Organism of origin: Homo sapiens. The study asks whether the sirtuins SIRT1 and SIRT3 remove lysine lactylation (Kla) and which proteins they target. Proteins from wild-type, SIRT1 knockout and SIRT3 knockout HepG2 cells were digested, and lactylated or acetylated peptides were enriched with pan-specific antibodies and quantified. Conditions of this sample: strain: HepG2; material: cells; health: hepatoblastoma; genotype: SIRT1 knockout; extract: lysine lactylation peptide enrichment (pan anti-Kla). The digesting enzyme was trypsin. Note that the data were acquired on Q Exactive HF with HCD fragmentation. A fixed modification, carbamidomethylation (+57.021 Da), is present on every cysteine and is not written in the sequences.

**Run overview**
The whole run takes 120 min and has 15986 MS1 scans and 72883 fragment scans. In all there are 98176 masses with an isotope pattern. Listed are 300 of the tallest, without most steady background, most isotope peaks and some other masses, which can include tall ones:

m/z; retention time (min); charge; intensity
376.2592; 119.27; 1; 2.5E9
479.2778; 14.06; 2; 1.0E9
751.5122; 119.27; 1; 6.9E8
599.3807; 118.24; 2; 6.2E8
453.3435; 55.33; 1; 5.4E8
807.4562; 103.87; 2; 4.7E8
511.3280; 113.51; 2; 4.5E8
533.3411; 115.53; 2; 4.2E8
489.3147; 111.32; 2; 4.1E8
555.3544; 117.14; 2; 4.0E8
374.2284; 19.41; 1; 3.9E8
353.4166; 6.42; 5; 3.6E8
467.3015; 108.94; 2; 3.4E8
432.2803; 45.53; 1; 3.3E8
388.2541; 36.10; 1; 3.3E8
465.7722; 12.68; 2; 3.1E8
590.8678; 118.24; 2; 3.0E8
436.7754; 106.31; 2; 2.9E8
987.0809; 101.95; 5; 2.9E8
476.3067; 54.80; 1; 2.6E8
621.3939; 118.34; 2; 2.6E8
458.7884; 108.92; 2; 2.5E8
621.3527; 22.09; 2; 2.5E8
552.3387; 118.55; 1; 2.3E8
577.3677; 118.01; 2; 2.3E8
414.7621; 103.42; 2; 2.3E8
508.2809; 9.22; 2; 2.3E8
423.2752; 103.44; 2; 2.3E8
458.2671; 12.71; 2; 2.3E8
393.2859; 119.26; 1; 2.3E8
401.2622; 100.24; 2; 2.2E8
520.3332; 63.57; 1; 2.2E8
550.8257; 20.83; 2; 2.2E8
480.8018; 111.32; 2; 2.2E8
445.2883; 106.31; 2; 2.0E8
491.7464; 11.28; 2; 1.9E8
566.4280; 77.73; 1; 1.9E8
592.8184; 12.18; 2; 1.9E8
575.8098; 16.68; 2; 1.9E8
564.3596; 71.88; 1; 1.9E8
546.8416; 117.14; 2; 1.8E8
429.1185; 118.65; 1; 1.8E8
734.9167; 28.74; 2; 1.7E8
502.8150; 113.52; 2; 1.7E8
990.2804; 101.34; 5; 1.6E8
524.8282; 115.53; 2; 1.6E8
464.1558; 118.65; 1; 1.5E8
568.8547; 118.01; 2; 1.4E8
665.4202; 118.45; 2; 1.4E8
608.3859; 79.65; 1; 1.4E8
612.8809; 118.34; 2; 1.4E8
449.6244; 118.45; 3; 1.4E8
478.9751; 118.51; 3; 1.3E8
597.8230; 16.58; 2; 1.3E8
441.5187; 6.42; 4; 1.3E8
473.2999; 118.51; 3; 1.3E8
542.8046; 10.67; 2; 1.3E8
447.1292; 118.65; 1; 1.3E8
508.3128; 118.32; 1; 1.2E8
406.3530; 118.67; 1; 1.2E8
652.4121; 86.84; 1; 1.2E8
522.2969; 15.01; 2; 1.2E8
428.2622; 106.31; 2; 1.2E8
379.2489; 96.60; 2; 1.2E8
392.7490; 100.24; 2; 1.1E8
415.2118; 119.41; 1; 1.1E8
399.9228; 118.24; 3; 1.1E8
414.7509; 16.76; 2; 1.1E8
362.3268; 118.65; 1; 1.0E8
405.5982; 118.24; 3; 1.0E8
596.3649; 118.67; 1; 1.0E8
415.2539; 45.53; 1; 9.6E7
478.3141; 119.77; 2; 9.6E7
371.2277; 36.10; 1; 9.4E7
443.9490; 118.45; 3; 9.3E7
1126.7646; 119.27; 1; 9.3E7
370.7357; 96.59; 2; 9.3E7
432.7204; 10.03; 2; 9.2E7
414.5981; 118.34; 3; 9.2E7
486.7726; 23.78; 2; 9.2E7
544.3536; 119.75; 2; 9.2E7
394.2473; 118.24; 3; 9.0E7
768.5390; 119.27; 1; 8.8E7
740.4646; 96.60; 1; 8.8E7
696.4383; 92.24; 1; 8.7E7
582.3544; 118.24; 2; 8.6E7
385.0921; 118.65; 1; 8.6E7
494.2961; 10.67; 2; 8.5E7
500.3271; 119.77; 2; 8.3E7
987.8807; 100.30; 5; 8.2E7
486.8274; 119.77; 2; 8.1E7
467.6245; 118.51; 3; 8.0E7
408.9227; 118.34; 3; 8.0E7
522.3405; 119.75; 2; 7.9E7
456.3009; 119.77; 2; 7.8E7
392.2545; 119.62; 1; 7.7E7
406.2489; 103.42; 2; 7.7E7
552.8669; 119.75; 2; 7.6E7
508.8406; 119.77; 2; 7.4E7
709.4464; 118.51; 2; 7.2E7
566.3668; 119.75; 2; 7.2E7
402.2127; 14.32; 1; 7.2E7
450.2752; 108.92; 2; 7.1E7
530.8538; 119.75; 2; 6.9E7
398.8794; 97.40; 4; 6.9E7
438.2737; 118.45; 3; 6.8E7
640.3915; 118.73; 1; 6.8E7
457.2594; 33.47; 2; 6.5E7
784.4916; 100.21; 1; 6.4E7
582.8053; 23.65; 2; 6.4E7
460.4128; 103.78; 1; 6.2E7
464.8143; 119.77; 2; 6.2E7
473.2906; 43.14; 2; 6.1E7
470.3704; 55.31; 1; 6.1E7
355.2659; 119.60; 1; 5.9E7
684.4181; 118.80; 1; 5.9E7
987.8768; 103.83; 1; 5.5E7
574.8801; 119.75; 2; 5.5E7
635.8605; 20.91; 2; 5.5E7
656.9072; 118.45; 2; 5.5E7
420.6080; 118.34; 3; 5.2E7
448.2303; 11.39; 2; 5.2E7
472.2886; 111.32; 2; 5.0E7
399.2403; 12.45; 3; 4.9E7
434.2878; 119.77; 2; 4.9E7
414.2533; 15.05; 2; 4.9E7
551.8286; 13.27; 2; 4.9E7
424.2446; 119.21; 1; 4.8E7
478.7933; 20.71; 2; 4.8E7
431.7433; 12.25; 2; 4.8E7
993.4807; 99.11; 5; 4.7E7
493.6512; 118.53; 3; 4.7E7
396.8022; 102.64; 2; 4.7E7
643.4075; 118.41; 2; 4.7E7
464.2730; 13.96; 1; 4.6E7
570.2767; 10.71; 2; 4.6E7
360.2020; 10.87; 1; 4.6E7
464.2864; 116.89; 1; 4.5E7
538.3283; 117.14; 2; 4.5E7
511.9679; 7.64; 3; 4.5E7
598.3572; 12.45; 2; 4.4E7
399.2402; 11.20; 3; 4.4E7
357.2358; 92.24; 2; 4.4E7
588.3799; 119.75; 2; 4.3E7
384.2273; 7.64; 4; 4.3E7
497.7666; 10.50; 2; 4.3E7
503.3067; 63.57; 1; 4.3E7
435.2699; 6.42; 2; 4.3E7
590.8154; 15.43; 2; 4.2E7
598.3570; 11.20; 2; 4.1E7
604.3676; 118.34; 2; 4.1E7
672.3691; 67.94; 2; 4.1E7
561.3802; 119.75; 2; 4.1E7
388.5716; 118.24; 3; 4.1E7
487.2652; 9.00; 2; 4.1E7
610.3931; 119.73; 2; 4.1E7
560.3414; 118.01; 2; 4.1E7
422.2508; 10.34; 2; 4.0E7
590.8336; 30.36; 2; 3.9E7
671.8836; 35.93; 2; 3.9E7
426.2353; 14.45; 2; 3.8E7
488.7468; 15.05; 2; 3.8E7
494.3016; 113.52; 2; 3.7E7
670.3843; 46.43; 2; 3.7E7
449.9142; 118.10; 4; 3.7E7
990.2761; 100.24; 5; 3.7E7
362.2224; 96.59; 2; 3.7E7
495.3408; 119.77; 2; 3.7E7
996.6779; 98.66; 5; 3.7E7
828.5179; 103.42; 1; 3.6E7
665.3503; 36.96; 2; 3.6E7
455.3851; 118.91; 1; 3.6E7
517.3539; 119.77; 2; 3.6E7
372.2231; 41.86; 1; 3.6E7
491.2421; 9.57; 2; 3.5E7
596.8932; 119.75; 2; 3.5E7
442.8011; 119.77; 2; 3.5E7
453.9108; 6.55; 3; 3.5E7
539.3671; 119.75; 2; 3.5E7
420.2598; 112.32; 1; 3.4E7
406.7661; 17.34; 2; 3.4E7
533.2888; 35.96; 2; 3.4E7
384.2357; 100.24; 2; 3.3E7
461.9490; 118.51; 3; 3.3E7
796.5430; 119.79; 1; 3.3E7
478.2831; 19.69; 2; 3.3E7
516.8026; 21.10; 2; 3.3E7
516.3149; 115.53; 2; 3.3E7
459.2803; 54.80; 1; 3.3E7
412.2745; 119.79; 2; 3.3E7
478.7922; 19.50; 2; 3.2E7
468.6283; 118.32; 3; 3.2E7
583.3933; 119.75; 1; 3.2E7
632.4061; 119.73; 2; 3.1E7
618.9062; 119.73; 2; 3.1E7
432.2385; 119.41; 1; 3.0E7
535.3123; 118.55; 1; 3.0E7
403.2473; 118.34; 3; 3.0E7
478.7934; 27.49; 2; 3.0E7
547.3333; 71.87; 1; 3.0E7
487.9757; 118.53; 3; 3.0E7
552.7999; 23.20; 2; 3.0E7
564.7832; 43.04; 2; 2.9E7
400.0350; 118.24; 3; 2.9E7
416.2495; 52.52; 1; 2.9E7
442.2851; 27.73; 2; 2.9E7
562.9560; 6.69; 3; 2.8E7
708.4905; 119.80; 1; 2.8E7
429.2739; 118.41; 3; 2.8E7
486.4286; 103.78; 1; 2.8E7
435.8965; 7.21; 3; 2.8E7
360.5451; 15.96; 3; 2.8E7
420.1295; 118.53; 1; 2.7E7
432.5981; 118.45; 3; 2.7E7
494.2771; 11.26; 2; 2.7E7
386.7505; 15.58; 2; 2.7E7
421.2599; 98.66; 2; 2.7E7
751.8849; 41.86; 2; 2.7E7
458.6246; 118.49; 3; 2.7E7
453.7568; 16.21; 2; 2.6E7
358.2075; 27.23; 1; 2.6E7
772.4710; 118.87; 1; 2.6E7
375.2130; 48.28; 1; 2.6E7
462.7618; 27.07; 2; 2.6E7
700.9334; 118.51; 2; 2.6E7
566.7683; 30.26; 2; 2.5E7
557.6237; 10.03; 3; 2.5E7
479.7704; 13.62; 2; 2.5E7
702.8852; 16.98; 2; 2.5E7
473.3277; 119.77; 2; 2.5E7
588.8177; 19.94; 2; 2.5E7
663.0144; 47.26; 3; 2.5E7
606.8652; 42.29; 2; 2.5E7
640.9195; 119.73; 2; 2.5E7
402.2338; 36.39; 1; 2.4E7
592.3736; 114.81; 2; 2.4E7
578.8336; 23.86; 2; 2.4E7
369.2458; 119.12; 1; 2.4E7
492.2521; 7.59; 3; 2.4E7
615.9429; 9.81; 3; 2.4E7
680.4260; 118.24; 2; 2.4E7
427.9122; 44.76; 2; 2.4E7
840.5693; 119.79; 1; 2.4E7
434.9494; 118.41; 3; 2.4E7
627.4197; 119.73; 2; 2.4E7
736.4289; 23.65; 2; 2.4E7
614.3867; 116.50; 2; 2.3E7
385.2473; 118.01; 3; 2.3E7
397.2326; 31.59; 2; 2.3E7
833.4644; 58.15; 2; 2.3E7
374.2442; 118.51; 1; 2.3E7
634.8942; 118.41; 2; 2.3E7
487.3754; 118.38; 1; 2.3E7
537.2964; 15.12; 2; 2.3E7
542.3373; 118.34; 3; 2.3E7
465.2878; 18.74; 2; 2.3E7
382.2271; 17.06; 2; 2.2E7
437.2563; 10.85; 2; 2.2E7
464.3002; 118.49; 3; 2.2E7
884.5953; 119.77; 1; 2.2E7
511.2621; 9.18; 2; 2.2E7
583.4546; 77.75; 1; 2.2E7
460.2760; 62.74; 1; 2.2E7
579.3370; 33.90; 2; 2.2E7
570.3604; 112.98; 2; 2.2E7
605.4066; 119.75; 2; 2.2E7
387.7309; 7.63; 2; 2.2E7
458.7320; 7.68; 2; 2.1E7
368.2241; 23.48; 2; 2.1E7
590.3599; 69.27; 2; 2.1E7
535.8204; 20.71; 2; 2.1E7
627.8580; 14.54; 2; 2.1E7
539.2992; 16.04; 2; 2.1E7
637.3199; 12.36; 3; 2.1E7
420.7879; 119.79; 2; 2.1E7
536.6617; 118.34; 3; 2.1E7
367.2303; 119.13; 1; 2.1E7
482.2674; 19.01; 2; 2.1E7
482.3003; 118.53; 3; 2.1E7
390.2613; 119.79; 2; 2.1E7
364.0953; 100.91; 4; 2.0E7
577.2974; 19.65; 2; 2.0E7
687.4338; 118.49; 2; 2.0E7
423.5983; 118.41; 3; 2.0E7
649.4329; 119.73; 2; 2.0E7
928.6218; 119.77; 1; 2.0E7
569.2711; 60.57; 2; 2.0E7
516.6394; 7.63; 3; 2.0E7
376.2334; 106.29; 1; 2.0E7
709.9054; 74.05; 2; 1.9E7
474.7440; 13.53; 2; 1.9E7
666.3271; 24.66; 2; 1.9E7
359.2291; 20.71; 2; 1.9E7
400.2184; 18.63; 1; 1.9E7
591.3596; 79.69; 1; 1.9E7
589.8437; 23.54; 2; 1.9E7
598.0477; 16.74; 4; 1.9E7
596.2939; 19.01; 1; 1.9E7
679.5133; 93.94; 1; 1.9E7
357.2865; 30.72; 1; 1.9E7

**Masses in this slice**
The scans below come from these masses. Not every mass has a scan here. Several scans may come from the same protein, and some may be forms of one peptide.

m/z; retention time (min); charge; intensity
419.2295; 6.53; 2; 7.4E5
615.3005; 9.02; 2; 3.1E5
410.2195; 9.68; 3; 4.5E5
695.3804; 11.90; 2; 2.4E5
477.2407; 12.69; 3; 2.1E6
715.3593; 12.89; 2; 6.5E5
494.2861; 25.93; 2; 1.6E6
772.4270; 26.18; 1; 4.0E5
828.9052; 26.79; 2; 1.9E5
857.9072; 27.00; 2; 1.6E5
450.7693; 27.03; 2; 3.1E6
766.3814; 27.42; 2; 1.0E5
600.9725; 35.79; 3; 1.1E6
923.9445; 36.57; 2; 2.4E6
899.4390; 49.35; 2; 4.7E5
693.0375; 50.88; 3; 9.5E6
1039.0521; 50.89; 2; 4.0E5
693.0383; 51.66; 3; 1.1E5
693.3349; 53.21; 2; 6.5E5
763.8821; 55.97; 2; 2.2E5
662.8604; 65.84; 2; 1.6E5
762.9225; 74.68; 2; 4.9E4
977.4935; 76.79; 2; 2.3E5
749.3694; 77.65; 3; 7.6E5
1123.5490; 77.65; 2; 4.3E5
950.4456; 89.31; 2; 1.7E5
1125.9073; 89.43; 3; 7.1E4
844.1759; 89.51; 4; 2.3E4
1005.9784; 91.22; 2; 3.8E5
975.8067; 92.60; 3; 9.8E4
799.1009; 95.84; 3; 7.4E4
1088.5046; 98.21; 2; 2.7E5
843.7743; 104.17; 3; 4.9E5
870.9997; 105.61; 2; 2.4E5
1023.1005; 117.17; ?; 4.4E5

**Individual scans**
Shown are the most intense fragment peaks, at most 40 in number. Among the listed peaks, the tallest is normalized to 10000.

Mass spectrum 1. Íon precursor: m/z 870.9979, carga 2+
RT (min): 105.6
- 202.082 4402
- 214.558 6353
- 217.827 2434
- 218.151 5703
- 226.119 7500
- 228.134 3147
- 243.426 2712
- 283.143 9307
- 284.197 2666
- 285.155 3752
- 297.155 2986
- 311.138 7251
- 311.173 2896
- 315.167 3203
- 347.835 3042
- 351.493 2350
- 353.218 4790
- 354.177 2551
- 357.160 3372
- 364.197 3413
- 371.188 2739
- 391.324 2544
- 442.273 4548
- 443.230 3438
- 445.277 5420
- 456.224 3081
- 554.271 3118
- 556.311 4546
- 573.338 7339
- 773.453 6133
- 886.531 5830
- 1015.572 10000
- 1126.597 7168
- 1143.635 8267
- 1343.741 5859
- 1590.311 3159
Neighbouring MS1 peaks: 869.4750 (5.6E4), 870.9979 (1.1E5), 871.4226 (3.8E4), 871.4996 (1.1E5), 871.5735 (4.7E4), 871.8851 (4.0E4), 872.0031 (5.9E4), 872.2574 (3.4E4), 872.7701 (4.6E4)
Ranked matches:
  LGINSLQELK[+72.0211]QNIAK: leaning, 75%
  other: doubtful, 25%
Protein: Tumor protein D52 (TPD52, P55327), if the peptide is right
Ions assigned:
  202.082 internal-NS
  218.151 y2
  228.134 internal-IN
  284.197 b3
  285.155 internal-GIN
  297.155 internal-INS-18
  315.167 internal-INS
  445.277 y4
  556.311 y5-17
  573.338 y5
  773.453 y6
  886.531 y7
  1015.572 y8
  1126.597 y9-17
  1143.635 y9
  1343.741 y11

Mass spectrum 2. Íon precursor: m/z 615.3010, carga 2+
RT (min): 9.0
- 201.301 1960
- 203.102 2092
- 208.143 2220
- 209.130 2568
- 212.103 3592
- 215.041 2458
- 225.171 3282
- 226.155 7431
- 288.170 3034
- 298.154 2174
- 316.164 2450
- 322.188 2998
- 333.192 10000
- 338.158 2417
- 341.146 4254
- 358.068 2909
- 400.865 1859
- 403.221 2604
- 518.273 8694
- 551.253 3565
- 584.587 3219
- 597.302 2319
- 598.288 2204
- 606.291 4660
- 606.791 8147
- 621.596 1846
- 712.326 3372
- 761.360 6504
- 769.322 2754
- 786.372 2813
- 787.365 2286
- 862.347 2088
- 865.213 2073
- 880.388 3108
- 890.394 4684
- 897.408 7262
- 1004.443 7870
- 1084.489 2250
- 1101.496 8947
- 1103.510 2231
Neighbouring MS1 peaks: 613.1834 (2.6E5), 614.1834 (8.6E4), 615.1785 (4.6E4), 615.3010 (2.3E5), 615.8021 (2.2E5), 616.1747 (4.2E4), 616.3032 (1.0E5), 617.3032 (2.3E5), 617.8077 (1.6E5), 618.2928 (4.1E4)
Ranked matches:
  KPNEGADGQWK: confident, 99%
Protein: SERPINE1 mRNA-binding protein 1 (SERBP1, Q8NC51)
Ions assigned:
  208.143 b2-18
  209.130 b2-17
  212.103 internal-PN
  226.155 b2
  316.164 y2-17
  322.188 b3-18
  333.192 y2
  341.146 internal-PNE
  518.273 y4
  551.253 y10(2+)
  597.302 b6
  606.291 p-18(2+)
  606.791 p-17(2+)
  712.326 b7
  761.360 y7
  880.388 b9-17
  890.394 y8
  897.408 b9
  1004.443 y9
  1101.496 y10

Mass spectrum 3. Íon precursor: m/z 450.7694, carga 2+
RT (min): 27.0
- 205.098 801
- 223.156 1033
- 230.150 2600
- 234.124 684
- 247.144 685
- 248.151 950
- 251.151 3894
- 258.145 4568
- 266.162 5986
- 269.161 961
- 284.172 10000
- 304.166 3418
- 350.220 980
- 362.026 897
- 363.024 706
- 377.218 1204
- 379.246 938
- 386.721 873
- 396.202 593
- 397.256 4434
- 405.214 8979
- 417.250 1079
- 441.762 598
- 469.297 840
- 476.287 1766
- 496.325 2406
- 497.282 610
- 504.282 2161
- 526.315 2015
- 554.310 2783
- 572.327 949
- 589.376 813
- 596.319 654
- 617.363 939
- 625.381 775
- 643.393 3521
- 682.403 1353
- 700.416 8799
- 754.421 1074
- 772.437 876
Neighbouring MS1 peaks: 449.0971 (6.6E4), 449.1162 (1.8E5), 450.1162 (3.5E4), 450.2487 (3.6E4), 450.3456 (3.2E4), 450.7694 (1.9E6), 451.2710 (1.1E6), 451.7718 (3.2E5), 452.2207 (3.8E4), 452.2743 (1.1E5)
Ranked matches:
  K[+72.0211]GFVLHK: leaning, 75%
  other: doubtful, 25%
Protein: SERPINE1 mRNA-binding protein 1 (SERBP1, Q8NC51), if the peptide is right
Ions assigned:
  205.098 internal-GF
  223.156 internal-LH-28
  230.150 a2
  247.144 internal-FV
  251.151 internal-LH
  258.145 b2
  266.162 y2-18
  284.172 y2
  304.166 internal-GFV
  350.220 internal-VLH
  377.218 a3
  379.246 y3-18
  397.256 y3
  405.214 b3
  417.250 internal-GFVL
  441.762 p-18(2+)
  476.287 a4
  496.325 y4
  504.282 b4
  589.376 a5
  617.363 b5
  643.393 y5
  700.416 y6
  754.421 b6

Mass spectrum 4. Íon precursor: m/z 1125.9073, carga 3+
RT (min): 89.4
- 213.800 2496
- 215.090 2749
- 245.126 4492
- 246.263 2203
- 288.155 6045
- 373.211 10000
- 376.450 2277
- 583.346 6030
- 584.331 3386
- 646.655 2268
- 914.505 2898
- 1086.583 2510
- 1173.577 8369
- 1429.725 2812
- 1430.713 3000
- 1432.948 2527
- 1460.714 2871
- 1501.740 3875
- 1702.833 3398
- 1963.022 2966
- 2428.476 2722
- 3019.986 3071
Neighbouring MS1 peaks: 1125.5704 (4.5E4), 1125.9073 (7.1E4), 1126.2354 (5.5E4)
Ranked matches:
  SK[+72.0211]VGGTKPAGGDFGEVLNSAANASATTTEPLPEK with an M+2 precursor: tentative, 40%
  other: tentative, 60%
Protein: Tumor protein D52 (TPD52, P55327), if the peptide is right
Ions assigned:
  288.155 b2
  373.211 y3
  583.346 y5
  914.505 y8
  1086.583 y10
  1429.725 y14
  1460.714 b15

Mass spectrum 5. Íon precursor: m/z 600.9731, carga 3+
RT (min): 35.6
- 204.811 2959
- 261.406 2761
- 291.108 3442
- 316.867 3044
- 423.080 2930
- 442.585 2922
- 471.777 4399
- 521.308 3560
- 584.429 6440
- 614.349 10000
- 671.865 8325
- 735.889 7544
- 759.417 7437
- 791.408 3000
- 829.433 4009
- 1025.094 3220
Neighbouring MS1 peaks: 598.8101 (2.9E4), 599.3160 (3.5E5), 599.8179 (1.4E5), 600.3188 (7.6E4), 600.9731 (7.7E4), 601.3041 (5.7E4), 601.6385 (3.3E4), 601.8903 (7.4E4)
Ranked matches:
  GSGEQDWVNRPK[+72.0211]TVR: doubtful, 35%
  other: leaning, 65%
Protein: Interferon regulatory factor 2-binding protein 2 (IRF2BP2, Q7Z5L9), if the peptide is right
Ions assigned:
  471.777 y7(2+)
  521.308 y8(2+)
  614.349 y9(2+)
  671.865 y10(2+)
  735.889 y11(2+)
  791.408 y12-18(2+)

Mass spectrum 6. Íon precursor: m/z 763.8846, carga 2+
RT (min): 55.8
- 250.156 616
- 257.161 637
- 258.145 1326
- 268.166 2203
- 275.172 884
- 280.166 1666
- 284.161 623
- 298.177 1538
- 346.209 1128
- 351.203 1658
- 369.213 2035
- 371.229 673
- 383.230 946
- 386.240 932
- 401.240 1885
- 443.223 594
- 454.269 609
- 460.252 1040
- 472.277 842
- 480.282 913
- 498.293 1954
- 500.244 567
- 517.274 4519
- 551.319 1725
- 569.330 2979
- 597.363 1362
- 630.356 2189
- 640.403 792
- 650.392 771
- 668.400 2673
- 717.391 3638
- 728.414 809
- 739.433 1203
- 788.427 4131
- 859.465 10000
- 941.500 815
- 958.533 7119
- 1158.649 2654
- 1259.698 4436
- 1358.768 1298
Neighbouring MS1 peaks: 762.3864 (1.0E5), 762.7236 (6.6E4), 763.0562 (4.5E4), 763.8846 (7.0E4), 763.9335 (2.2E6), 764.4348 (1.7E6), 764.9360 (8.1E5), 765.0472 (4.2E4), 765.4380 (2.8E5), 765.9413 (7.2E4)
Ranked matches:
  GWQDVTATSAYKK[+72.0211]: doubtful, 25%
  GWQDVTATSAYK[+72.0211]K: doubtful, 10%
  WEKSHAEIAEQAK: doubtful, 5%
  other: tentative, 60%
Protein: Tumor protein D52 (TPD52, P55327), if the peptide is right
Ions assigned, taking the likeliest candidate:
  941.500 y8

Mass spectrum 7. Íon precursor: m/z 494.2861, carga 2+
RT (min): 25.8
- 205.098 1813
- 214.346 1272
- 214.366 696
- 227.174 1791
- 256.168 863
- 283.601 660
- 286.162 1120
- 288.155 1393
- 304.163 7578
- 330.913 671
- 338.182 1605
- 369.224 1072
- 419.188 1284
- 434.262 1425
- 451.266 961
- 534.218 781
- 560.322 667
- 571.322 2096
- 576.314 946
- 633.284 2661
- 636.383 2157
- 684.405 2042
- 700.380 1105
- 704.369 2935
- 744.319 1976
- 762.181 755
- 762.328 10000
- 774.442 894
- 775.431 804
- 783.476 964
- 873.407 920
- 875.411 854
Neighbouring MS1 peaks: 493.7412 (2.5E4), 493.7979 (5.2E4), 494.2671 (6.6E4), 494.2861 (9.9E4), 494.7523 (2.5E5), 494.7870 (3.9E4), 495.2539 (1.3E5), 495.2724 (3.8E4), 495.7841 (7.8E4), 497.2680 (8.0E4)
Ranked matches:
  GFVLHK[+72.0211]SK: leaning, 70%
  GFVLHKSK[+72.0211]: doubtful, 20%
  other: doubtful, 10%
Same sequence; the site is what is uncertain.
Protein: SERPINE1 mRNA-binding protein 1 (SERBP1, Q8NC51)
Ions assigned, taking the likeliest candidate:
  205.098 b2
  286.162 y4(2+)
  434.262 y3
  451.266 internal-LHK[+72.0211]
  571.322 y4
  684.405 y5
  783.476 y6

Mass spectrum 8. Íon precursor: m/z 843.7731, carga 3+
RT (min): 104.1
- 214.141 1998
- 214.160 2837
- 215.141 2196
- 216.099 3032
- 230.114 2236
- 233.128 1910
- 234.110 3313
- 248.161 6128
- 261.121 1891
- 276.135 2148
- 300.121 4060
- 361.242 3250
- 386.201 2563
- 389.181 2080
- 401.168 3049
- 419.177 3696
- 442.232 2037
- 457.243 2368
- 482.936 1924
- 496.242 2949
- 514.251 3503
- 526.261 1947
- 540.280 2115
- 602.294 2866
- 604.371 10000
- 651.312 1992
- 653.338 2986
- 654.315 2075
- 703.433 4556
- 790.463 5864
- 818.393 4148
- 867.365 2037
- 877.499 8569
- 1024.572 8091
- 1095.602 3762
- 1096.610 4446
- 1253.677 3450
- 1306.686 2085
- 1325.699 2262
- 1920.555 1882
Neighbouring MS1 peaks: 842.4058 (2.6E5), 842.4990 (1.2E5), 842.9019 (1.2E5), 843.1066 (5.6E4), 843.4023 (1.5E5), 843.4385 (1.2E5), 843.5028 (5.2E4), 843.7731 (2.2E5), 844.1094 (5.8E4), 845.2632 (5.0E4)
Ranked matches:
  TSETLSQAGQK[+72.0211]ASAAFSSVGSVITK with an M+2 precursor: fairly confident, 90%
Protein: Tumor protein D52 (TPD52, P55327)
Ions assigned:
  215.141 internal-TL
  216.099 internal-SQ
  230.114 internal-ASA
  248.161 y2
  300.121 b3-18
  361.242 y3
  386.201 internal-GQK[+72.0211]
  401.168 b4-18
  419.177 b4
  457.243 internal-AGQK[+72.0211]
  514.251 b5-18
  602.294 b11(2+)
  604.371 y6
  703.433 y7
  790.463 y8
  818.393 b8
  877.499 y9
  1024.572 y10
  1095.602 y11
  1096.610 y11 M+1
  1253.677 y13
  1306.686 y14-18

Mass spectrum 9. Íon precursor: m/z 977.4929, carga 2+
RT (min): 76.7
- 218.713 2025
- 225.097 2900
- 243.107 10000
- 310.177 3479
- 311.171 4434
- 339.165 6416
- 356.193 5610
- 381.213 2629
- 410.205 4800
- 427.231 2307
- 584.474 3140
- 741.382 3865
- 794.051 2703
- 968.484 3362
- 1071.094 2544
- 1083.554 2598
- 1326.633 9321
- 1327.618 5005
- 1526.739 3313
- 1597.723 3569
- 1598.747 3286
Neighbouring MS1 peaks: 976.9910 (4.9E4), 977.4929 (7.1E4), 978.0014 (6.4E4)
Ranked matches:
  QNIAK[+72.0211]GWQDVTATSAYK with an M+1 precursor: tentative, 40%
  other: tentative, 60%
Protein: Tumor protein D52 (TPD52, P55327), if the peptide is right
Ions assigned:
  225.097 b2-18
  243.107 b2
  310.177 y2
  339.165 b3-17
  356.193 b3
  381.213 y3
  410.205 b4-17
  427.231 b4
  741.382 y7
  968.484 p-17(2+)
  1326.633 y12
  1526.739 y13

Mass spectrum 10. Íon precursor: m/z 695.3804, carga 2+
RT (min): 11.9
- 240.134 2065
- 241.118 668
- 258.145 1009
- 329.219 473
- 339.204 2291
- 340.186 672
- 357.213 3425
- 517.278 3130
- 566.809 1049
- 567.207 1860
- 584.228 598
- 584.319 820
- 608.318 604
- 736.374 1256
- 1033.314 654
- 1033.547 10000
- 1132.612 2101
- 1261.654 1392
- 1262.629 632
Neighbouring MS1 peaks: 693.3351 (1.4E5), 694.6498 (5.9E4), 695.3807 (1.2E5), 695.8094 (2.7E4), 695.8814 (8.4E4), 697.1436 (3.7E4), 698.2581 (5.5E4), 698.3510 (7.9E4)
Ranked matches:
  KEVPK[+72.0211]QQAAYR: tentative, 60%
  other: tentative, 40%
Protein: Protein RCC2 (RCC2, Q9P258), if the peptide is right
Ions assigned:
  240.134 b2-18
  241.118 b2-17
  258.145 b2
  329.219 a3
  339.204 b3-18
  340.186 b3-17
  357.213 b3
  517.278 y8(2+)
  566.809 y9(2+)
  608.318 y5
  736.374 y6
  1033.547 y8
  1132.612 y9
  1261.654 y10

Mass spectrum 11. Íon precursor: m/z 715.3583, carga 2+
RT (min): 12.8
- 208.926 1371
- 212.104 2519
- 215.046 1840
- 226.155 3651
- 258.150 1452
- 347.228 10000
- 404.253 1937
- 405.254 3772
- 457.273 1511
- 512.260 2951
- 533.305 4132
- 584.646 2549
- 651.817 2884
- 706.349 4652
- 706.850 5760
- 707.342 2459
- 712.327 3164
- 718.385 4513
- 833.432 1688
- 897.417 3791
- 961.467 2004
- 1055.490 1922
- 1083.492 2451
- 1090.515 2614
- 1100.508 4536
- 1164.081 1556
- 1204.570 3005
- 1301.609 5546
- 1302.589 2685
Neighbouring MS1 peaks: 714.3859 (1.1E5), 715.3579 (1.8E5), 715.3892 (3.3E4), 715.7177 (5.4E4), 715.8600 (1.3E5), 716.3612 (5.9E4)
Compared with scan 2, this peptide measures about 200.11 Da heavier. The peaks in common include scan 2's b2, b7 and b9. Shifted by that mass: that scan's y2 to 533.305 (y3 here), y4 to 718.385 (y5 here), y7 to 961.467 (y8 here), y8 to 1090.515 (y9 here), y9 to 1204.570 (y10 here).
Ranked matches:
  KPNEGADGQWK[+72.0211]K: leaning, 70%
  other: doubtful, 30%
Protein: SERPINE1 mRNA-binding protein 1 (SERBP1, Q8NC51), if the peptide is right
Ions assigned:
  212.104 internal-PN
  226.155 b2
  347.228 y2
  533.305 y3
  706.349 p-18(2+)
  706.850 p-17(2+)
  712.327 b7
  718.385 y5
  897.417 b9
  961.467 y8
  1055.490 a10
  1083.492 b10
  1090.515 y9
  1204.570 y10
  1301.609 y11

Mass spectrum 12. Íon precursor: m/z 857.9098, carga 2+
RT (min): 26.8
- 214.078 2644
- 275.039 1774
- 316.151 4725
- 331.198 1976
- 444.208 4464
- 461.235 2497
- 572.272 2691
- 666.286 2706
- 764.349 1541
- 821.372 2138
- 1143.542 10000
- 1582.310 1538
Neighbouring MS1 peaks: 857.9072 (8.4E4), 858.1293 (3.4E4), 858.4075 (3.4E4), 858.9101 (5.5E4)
Ranked matches:
  K[+72.0211]DQQPGPAGGGGDFPSK: tentative, 40%
  other: tentative, 60%
Protein: Isoform 5 of Splicing factor 1 (SF1, Q15637-5), if the peptide is right
Ions assigned:
  316.151 b2
  331.198 y3
  444.208 b3
  461.235 y4-17
  572.272 b4
  764.349 y8
  821.372 y9
  1143.542 y13

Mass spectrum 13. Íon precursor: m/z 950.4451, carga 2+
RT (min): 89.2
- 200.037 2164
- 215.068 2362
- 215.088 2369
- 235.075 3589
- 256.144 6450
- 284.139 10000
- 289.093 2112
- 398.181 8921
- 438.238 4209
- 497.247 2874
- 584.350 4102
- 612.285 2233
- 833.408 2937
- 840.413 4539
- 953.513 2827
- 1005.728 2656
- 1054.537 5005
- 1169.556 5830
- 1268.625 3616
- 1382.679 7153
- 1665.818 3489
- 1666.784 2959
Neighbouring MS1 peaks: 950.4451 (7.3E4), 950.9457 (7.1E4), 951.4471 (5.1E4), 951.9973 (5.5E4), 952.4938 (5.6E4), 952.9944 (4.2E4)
Ranked matches:
  SM[+15.9949]PWNVDTLSK[+72.0211]DGFSK: tentative, 40%
  other: tentative, 60%
Protein: Hsp90 co-chaperone Cdc37 (CDC37, Q16543), if the peptide is right
Ions assigned:
  235.075 b2
  256.144 internal-PW-28
  284.139 internal-PW
  398.181 internal-PWN
  438.238 y4
  497.247 internal-PWNV
  833.408 y14(2+)
  840.413 y7
  1054.537 y9
  1169.556 y10
  1268.625 y11
  1382.679 y12
  1665.818 y14

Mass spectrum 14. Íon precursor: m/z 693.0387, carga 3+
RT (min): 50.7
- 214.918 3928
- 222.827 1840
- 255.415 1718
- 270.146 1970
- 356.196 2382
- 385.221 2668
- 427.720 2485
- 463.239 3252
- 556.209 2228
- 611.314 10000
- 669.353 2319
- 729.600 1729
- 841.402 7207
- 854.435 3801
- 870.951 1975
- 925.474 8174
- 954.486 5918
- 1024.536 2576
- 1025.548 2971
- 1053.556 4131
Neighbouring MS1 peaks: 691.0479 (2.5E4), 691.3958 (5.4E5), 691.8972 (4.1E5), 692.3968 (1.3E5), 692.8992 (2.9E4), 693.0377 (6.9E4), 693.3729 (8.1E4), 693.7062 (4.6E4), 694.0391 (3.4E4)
Ranked matches:
  PATAGK[+72.0211]AGGAAVVITEPEHTK: tentative, 40%
  other: tentative, 60%
Protein: Protein RCC2 (RCC2, Q9P258), if the peptide is right
Ions assigned:
  270.146 b3
  385.221 y3
  427.720 b10(2+)
  463.239 b11(2+)
  611.314 y5
  669.353 b7
  841.402 y7
  854.435 b10
  925.474 b11
  954.486 y8
  1024.536 b12
  1053.556 y9

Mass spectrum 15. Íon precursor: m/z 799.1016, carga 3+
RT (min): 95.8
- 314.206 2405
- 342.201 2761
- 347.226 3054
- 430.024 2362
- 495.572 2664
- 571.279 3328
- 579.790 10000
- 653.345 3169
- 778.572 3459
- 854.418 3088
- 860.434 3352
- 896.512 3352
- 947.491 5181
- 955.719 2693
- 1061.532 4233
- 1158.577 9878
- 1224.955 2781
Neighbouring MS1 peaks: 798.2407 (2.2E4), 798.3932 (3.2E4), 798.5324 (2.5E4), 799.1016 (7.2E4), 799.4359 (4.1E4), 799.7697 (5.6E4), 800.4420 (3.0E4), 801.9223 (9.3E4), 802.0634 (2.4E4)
Ranked matches:
  LVGQGASAVLLDLPNSGGEAQAK[+72.0211]K: doubtful, 35%
  other: leaning, 65%
Protein: 3-hydroxyacyl-CoA dehydrogenase type-2 (HSD17B10, Q99714), if the peptide is right
Ions assigned:
  342.201 internal-LLD
  347.226 y2
  571.279 y11-17(2+)
  579.790 y11(2+)
  860.434 y8
  896.512 b10
  947.491 y9
  1061.532 y10
  1158.577 y11

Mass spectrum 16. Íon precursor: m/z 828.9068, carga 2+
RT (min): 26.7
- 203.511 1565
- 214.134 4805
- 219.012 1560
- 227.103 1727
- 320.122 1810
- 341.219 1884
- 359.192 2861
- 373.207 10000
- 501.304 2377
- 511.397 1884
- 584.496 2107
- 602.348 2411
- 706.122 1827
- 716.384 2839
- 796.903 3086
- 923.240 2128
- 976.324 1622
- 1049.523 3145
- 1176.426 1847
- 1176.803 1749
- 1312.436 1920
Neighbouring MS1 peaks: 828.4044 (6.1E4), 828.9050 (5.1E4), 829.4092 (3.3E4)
Ranked matches:
  DGFSK[+72.0211]SM[+15.9949]VNTKPEK with an M+1 precursor: tentative, 40%
  other: tentative, 60%
Protein: Hsp90 co-chaperone Cdc37 (CDC37, Q16543), if the peptide is right
Ions assigned:
  227.103 internal-PE
  320.122 b3
  373.207 y3
  501.304 y4
  602.348 y5
  716.384 y6
  1049.523 y9

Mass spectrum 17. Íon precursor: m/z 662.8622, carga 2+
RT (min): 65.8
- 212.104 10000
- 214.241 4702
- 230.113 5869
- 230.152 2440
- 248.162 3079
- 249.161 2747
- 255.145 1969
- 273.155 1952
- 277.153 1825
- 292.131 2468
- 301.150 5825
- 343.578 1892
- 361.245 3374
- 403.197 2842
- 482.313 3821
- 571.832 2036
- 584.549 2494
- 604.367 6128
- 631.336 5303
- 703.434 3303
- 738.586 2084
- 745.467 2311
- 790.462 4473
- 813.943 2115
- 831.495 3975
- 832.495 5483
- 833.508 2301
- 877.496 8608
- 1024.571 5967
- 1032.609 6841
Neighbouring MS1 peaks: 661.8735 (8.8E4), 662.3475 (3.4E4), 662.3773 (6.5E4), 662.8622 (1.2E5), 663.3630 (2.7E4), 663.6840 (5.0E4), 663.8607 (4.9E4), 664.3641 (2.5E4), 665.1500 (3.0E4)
Ranked matches:
  ASAAFSSVGSVITK: confident, 99%
Protein: Tumor protein D52 (TPD52, P55327)
Ions assigned:
  212.104 b3-18
  230.113 b3
  230.152 y2-18
  248.162 y2
  273.155 a4
  301.150 b4
  361.245 y3
  604.367 y6
  703.434 y7
  790.462 y8
  877.496 y9
  1024.571 y10

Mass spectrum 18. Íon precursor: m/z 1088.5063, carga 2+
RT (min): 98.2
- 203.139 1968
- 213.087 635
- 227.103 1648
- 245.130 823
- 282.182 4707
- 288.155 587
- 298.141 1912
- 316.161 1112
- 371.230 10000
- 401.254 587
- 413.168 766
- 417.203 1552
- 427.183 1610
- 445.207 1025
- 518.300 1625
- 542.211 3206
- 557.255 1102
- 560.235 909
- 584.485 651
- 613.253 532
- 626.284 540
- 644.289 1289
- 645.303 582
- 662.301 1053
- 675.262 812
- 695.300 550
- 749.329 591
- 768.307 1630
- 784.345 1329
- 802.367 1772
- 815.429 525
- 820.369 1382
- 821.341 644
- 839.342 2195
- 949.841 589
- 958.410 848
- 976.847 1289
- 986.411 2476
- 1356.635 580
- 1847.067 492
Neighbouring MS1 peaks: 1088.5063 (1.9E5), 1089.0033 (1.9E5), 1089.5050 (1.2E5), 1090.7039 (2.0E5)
Ranked matches:
  TDK[+72.0211]SSASAPDVDDPEAFPALA: tentative, 40%
  other: tentative, 60%
Protein: SERPINE1 mRNA-binding protein 1 (SERBP1, Q8NC51), if the peptide is right
Ions assigned:
  203.139 y2
  213.087 internal-PD
  227.103 internal-PE
  245.130 internal-FP
  282.182 internal-PAL
  288.155 internal-K[+72.0211]S
  298.141 internal-PEA
  371.230 y4
  413.168 internal-DPEA
  417.203 b3
  427.183 internal-PDVD
  445.207 internal-PEAF
  518.300 y5
  542.211 internal-PDVDD
  557.255 b11-18(2+)
  644.289 b6-18
  662.301 b6
  749.329 b7
  802.367 b8-18
  815.429 y8
  820.369 b8
  821.341 b16-17(2+)
  1356.635 y13

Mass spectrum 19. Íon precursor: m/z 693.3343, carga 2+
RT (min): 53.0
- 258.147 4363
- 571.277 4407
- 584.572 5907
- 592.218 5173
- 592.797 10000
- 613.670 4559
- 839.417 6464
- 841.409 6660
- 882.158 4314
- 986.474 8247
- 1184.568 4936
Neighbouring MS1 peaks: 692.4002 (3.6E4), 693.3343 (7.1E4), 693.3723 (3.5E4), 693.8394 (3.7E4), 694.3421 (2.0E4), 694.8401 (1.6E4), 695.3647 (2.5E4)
Ranked matches:
  NSPTFK[+72.0211]SFEEK: doubtful, 30%
  other: leaning, 70%
Protein: Tumor protein D52 (TPD52, P55327), if the peptide is right
Ions assigned:
  258.147 y2-18
  592.797 y9(2+)
  839.417 y6
  986.474 y7
  1184.568 y9

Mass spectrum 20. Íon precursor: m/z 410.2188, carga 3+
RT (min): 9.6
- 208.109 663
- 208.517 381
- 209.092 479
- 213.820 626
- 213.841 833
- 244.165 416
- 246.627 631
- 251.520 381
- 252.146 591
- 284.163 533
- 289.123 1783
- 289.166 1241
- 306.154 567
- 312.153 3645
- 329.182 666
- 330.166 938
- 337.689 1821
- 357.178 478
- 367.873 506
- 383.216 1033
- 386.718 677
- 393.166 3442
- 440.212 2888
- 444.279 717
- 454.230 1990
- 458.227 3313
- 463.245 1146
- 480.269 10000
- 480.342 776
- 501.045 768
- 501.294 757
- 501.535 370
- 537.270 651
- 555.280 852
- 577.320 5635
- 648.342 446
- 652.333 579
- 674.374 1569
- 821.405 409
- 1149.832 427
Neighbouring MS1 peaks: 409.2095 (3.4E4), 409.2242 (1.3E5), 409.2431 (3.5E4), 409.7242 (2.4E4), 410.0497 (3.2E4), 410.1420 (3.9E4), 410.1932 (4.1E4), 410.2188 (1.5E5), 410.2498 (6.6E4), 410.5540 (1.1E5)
Ranked matches:
  EK[+72.0211]QPPPPAHR: tentative, 55%
  other: tentative, 45%
Protein: Interferon regulatory factor 2-binding protein 2 (IRF2BP2, Q7Z5L9), if the peptide is right
Ions assigned:
  289.166 y5(2+)
  306.154 internal-PAH
  312.153 b2-18
  329.182 y6-17(2+)
  330.166 b2
  337.689 y6(2+)
  383.216 y3
  440.212 b3-18
  458.227 b3
  463.245 y4-17
  480.269 y4
  537.270 b4-18
  555.280 b4
  577.320 y5
  652.333 b5
  674.374 y6

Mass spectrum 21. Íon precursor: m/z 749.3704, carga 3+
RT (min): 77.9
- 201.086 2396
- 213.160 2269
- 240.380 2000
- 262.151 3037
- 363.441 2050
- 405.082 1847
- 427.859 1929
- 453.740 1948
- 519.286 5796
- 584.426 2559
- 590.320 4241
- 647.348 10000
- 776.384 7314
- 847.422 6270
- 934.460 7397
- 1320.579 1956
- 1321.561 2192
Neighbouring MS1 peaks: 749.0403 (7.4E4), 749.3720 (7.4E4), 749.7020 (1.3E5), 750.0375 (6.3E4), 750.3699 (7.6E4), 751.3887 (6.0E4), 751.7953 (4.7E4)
Ranked matches:
  GPADSLSTAAGAAELSAEGAGK[+72.0211]SR: tentative, 40%
  other: tentative, 60%
Protein: Interferon regulatory factor 2-binding protein 2 (IRF2BP2, Q7Z5L9), if the peptide is right
Ions assigned:
  201.086 internal-AE
  262.151 y2
  519.286 y4
  590.320 y5
  647.348 y6
  776.384 y7
  847.422 y8
  934.460 y9

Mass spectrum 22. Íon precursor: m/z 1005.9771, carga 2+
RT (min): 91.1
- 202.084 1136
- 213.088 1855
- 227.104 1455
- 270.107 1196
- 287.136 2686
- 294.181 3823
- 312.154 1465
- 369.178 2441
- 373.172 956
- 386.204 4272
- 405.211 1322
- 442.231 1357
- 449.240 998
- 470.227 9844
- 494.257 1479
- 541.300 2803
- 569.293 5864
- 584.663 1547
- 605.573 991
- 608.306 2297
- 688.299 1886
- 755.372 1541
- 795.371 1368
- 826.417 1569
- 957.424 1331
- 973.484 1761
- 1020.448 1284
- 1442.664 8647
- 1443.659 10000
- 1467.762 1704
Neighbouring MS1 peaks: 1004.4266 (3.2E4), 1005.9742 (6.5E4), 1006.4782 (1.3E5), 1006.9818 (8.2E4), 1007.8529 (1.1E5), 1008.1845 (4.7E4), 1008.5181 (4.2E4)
Ranked matches:
  VPDGK[+72.0211]PENEFAFNAEFK: fairly confident, 90%
Protein: Inorganic pyrophosphatase (PPA1, Q15181)
Ions assigned:
  213.088 internal-PD
  227.104 internal-PE
  270.107 internal-PDG
  294.181 y2
  312.154 b3
  369.178 b4
  373.172 internal-DGK[+72.0211]
  405.211 y3-18
  470.227 internal-PDGK[+72.0211]
  494.257 y4
  541.300 a5
  569.293 b5
  608.306 y5
  688.299 internal-PENEFA
  755.372 y6
  826.417 y7
  973.484 y8
  1442.664 y12
  1443.659 y12 M+1

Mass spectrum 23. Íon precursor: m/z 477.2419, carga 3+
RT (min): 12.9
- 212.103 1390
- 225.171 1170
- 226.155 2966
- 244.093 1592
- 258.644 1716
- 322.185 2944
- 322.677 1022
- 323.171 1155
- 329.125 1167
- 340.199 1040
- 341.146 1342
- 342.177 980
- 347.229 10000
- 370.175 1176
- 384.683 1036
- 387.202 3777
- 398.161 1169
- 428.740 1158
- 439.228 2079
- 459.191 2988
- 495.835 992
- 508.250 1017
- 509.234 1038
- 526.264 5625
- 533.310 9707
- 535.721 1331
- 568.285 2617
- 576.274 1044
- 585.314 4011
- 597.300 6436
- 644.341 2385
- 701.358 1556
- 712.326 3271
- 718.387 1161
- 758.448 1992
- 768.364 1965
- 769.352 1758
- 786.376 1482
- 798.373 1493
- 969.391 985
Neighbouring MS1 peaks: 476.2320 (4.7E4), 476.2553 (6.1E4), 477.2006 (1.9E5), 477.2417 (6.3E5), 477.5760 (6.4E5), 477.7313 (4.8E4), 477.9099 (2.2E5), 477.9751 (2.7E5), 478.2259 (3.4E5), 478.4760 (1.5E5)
Compared with scan 2, this peptide measures about 200.12 Da heavier. The peaks in common include that scan's b2, b6 and b7. Moved by the same mass: that scan's y2 to 533.310 (y3 here), y4 to 718.387 (y5 here).
Ranked matches:
  KPNEGADGQWK[+72.0211]K: leaning, 70%
  other: doubtful, 30%
Protein: SERPINE1 mRNA-binding protein 1 (SERBP1, Q8NC51), if the peptide is right
Ions assigned:
  212.103 internal-PN
  226.155 b2
  244.093 internal-NE
  258.644 y3-17(2+)
  322.185 b3-18
  322.677 y4-17(2+)
  323.171 b3-17
  340.199 b3
  341.146 internal-PNE
  347.229 y2
  387.202 internal-WK[+72.0211]
  508.250 b5-18
  509.234 b5-17
  526.264 b5
  533.310 y3
  597.300 b6
  644.341 y4-17
  701.358 y5-17
  712.326 b7
  718.387 y5
  769.352 b8

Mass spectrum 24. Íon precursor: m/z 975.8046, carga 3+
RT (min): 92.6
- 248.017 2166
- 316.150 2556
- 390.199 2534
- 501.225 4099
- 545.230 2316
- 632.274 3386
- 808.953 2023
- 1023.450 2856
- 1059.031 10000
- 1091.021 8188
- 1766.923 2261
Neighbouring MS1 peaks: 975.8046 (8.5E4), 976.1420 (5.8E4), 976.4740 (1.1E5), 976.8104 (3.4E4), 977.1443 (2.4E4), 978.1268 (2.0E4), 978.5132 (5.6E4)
Ranked matches:
  K[+72.0211]DGQMLPGEDEPLHALVTANTM[+15.9949]ENVK: tentative, 40%
  other: tentative, 60%
Protein: Isoform 5 of Splicing factor 1 (SF1, Q15637-5) (or a close relative), if the peptide is right
Ions assigned:
  316.150 b2
  501.225 b4
  632.274 b5
  1059.031 y20-64(2+)
  1091.021 y20(2+)

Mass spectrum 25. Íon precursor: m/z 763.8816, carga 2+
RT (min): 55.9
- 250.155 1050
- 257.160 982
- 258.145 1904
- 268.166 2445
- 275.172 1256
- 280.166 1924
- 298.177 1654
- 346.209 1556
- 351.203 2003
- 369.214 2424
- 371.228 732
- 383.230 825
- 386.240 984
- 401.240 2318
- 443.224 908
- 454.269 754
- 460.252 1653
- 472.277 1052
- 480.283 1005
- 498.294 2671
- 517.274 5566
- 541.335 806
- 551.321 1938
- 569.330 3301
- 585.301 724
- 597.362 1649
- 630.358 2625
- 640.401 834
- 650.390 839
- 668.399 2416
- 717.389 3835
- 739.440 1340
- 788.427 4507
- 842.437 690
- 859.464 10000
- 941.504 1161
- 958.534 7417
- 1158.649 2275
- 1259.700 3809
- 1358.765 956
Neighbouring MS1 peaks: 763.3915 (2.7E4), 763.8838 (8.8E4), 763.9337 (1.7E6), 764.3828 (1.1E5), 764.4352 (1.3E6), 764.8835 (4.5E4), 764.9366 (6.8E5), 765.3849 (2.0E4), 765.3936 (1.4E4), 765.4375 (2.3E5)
Ranked matches:
  GWQDVTATSAYKK[+72.0211]: doubtful, 25%
  GWQDVTATSAYK[+72.0211]K: doubtful, 10%
  other: leaning, 65%
Same sequence; the site is what is uncertain.
Protein: Tumor protein D52 (TPD52, P55327), if the peptide is right
Ions assigned, taking the likeliest candidate:
  941.504 y8

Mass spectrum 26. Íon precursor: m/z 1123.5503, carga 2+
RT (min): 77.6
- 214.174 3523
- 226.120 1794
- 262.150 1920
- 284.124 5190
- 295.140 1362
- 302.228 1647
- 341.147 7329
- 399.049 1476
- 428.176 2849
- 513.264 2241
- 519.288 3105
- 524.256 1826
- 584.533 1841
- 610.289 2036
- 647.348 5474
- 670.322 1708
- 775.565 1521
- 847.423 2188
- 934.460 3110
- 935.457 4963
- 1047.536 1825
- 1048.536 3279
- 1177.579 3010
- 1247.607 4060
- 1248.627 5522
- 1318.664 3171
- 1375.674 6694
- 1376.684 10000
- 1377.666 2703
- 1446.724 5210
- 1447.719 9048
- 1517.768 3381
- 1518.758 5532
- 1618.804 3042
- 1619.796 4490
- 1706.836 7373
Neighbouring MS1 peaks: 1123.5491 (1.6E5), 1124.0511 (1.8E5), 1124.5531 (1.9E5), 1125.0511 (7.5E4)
Ranked matches:
  GPADSLSTAAGAAELSAEGAGK[+72.0211]SR: fairly confident, 90%
Protein: Interferon regulatory factor 2-binding protein 2 (IRF2BP2, Q7Z5L9)
Ions assigned:
  226.120 b3
  262.150 y2
  284.124 internal-PAD
  341.147 b4
  428.176 b5
  519.288 y4
  610.289 b7-18
  647.348 y6
  847.423 y8
  934.460 y9
  1047.536 y10
  1247.607 y12
  1318.664 y13
  1375.674 y14
  1376.684 y14 M+1
  1446.724 y15
  1447.719 y15 M+1
  1517.768 y16
  1618.804 y17
  1619.796 y17 M+1

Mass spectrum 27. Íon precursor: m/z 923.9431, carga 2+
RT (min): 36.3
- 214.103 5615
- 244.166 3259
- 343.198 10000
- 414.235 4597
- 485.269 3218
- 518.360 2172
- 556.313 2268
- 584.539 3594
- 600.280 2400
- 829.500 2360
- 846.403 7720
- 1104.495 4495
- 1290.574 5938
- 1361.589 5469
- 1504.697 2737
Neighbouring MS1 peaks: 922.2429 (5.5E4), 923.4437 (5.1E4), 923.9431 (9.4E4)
Ranked matches:
  K[+72.0211]AAAAAWEEPSSGNGTAR with an M+1 precursor: tentative, 40%
  other: tentative, 60%
Protein: Protein RCC2 (RCC2, Q9P258), if the peptide is right
Ions assigned:
  244.166 a2
  343.198 b3
  414.235 b4
  485.269 b5
  556.313 b6
  846.403 y9
  1104.495 y11
  1290.574 y12
  1361.589 y13

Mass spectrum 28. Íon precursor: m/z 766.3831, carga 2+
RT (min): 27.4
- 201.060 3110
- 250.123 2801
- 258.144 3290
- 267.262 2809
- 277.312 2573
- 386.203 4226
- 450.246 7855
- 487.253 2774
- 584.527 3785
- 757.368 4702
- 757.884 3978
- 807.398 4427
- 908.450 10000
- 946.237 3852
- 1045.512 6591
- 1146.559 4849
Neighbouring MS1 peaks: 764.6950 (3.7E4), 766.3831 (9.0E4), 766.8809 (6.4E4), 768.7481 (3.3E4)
Ranked matches:
  K[+72.0211]GQTHTLEDFQR: leaning, 75%
  other: doubtful, 25%
Protein: 3-hydroxyacyl-CoA dehydrogenase type-2 (HSD17B10, Q99714), if the peptide is right
Ions assigned:
  258.144 b2
  386.203 b3
  450.246 y3
  487.253 b4
  757.368 p-18(2+)
  807.398 y6
  908.450 y7
  1045.512 y8
  1146.559 y9

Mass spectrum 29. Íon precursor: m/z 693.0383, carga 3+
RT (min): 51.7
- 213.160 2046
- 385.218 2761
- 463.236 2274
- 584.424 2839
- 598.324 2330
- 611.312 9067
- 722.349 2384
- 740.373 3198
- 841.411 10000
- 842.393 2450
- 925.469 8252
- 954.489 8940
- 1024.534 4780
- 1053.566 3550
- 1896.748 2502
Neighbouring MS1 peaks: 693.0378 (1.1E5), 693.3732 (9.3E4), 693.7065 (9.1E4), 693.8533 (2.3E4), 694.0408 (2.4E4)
Ranked matches:
  PATAGK[+72.0211]AGGAAVVITEPEHTK: tentative, 40%
  other: tentative, 60%
Protein: Protein RCC2 (RCC2, Q9P258), if the peptide is right
Ions assigned:
  213.160 internal-VI
  385.218 y3
  463.236 b11(2+)
  598.324 b6
  611.312 y5
  722.349 y6-18
  841.411 y7
  925.469 b11
  954.489 y8
  1024.534 b12
  1053.566 y9

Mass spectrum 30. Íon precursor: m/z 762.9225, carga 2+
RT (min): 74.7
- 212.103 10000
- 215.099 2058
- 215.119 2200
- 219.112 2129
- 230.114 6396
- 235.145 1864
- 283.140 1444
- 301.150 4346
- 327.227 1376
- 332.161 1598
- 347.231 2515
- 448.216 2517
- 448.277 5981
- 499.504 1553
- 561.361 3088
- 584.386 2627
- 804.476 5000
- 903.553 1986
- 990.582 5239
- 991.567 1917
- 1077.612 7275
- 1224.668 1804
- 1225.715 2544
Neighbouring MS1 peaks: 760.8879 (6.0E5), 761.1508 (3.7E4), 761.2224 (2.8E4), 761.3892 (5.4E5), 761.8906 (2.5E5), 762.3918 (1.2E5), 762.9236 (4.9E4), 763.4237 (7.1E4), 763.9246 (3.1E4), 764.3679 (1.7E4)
Compared with scan 17, the neutral mass is about 200.12 Da heavier. Recurring here: that scan's b3 and b4. Moved by the same mass: scan 17's y2 to 448.277 (y3 here), y3 to 561.361 (y4 here), y6 to 804.476 (y7 here), y7 to 903.553 (y8 here), y8 to 990.582 (y9 here).
Ranked matches:
  ASAAFSSVGSVITK[+72.0211]K: leaning, 75%
  other: doubtful, 25%
Protein: Tumor protein D52 (TPD52, P55327), if the peptide is right
Ions assigned:
  212.103 b3-18
  219.112 internal-AF
  230.114 b3
  283.140 b4-18
  301.150 b4
  347.231 y2
  448.216 b5
  448.277 y3
  561.361 y4
  804.476 y7
  903.553 y8
  990.582 y9
  1077.612 y10

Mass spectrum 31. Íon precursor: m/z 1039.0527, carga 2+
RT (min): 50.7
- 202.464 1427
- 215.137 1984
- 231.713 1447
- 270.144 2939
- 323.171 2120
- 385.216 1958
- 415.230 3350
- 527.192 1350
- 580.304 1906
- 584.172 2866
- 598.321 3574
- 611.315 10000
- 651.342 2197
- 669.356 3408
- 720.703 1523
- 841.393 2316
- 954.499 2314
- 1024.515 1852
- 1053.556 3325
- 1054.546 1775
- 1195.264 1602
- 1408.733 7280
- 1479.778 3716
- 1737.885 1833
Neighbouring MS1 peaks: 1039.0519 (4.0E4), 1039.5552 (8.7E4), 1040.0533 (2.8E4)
Ranked matches:
  PATAGK[+72.0211]AGGAAVVITEPEHTK: tentative, 40%
  other: tentative, 60%
Protein: Protein RCC2 (RCC2, Q9P258), if the peptide is right
Ions assigned:
  215.137 internal-IT
  270.144 b3
  323.171 b4-18
  385.216 y3
  580.304 b6-18
  598.321 b6
  611.315 y5
  651.342 b7-18
  669.356 b7
  841.393 y7
  954.499 y8
  1053.556 y9
  1408.733 y14
  1479.778 y15

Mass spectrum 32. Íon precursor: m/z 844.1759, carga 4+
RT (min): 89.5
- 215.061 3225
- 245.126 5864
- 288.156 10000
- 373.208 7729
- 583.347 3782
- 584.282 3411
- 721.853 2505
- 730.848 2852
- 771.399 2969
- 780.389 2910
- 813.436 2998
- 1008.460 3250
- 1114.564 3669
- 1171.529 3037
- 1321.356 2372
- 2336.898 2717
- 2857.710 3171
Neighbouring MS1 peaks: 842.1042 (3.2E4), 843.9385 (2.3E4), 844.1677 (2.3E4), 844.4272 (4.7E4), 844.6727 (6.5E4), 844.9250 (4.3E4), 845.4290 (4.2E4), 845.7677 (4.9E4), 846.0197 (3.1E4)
Ranked matches:
  SK[+72.0211]VGGTKPAGGDFGEVLNSAANASATTTEPLPEK: doubtful, 35%
  other: leaning, 65%
Protein: Tumor protein D52 (TPD52, P55327), if the peptide is right
Ions assigned:
  288.156 b2
  373.208 y3
  583.347 y5
  721.853 b15-18(2+)
  730.848 b15(2+)
  780.389 b16(2+)
  813.436 y7

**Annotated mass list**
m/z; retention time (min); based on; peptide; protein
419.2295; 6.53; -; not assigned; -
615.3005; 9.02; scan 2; KPNEGADGQWK; SERBP1
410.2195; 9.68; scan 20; EK[+72.0211]QPPPPAHR (uncertain); IRF2BP2, if the peptide is right
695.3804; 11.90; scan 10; KEVPK[+72.0211]QQAAYR (uncertain); RCC2, if the peptide is right
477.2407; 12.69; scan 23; KPNEGADGQWK[+72.0211]K (uncertain); SERBP1, if the peptide is right
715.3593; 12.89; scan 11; KPNEGADGQWK[+72.0211]K (uncertain); SERBP1, if the peptide is right
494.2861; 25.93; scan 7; GFVLHK[+72.0211]SK (site uncertain); SERBP1
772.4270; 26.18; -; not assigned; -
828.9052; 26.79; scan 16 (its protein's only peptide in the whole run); DGFSK[+72.0211]SM[+15.9949]VNTKPEK with an M+1 precursor (only a guess); CDC37, if the peptide is right (rests on one peptide)
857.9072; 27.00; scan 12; K[+72.0211]DQQPGPAGGGGDFPSK (only a guess); SF1, if the peptide is right
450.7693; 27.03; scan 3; K[+72.0211]GFVLHK (uncertain); SERBP1, if the peptide is right
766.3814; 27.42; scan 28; K[+72.0211]GQTHTLEDFQR (uncertain); HSD17B10, if the peptide is right
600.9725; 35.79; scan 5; GSGEQDWVNRPK[+72.0211]TVR (only a guess); IRF2BP2, if the peptide is right
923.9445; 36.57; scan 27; K[+72.0211]AAAAAWEEPSSGNGTAR with an M+1 precursor (only a guess); RCC2, if the peptide is right
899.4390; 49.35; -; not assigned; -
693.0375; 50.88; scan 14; PATAGK[+72.0211]AGGAAVVITEPEHTK (only a guess); RCC2, if the peptide is right
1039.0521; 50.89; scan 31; PATAGK[+72.0211]AGGAAVVITEPEHTK (only a guess); RCC2, if the peptide is right
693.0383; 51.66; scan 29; PATAGK[+72.0211]AGGAAVVITEPEHTK (only a guess); RCC2, if the peptide is right
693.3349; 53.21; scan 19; NSPTFK[+72.0211]SFEEK (only a guess); TPD52, if the peptide is right
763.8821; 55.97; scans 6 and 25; GWQDVTATSAYKK[+72.0211] (only a guess); TPD52, if the peptide is right
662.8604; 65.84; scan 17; ASAAFSSVGSVITK; TPD52
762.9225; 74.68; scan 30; ASAAFSSVGSVITK[+72.0211]K (uncertain); TPD52, if the peptide is right
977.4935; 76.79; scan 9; QNIAK[+72.0211]GWQDVTATSAYK with an M+1 precursor (only a guess); TPD52, if the peptide is right
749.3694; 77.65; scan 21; GPADSLSTAAGAAELSAEGAGK[+72.0211]SR (only a guess); IRF2BP2, if the peptide is right
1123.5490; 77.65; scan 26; GPADSLSTAAGAAELSAEGAGK[+72.0211]SR; IRF2BP2
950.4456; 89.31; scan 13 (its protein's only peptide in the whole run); SM[+15.9949]PWNVDTLSK[+72.0211]DGFSK (only a guess); CDC37, if the peptide is right (rests on one peptide)
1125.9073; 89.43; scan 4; SK[+72.0211]VGGTKPAGGDFGEVLNSAANASATTTEPLPEK with an M+2 precursor (only a guess); TPD52, if the peptide is right
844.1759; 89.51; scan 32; SK[+72.0211]VGGTKPAGGDFGEVLNSAANASATTTEPLPEK (only a guess); TPD52, if the peptide is right
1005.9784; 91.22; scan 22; VPDGK[+72.0211]PENEFAFNAEFK; PPA1
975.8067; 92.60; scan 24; K[+72.0211]DGQMLPGEDEPLHALVTANTM[+15.9949]ENVK (only a guess); SF1 (or a close relative), if the peptide is right
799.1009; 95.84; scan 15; LVGQGASAVLLDLPNSGGEAQAK[+72.0211]K (only a guess); HSD17B10, if the peptide is right
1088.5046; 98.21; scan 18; TDK[+72.0211]SSASAPDVDDPEAFPALA (only a guess); SERBP1, if the peptide is right
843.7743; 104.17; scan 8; TSETLSQAGQK[+72.0211]ASAAFSSVGSVITK with an M+2 precursor; TPD52
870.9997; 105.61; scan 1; LGINSLQELK[+72.0211]QNIAK (uncertain); TPD52, if the peptide is right
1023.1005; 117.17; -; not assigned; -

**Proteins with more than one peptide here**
- Scans 2 and 7: 2 peptides of SERPINE1 mRNA-binding protein 1 (SERBP1, Q8NC51). These scans cover residues 310-320 and 322-329 of its 408 residues. Scans 3, 11, 18 and 23 may belong here too.
- Scans 8 and 17: 2 peptides of Tumor protein D52 (TPD52, P55327). These scans cover residues 139-163 of its 224 residues. Scans 1, 4, 6, 9, 19, 25, 30 and 32 may belong here too.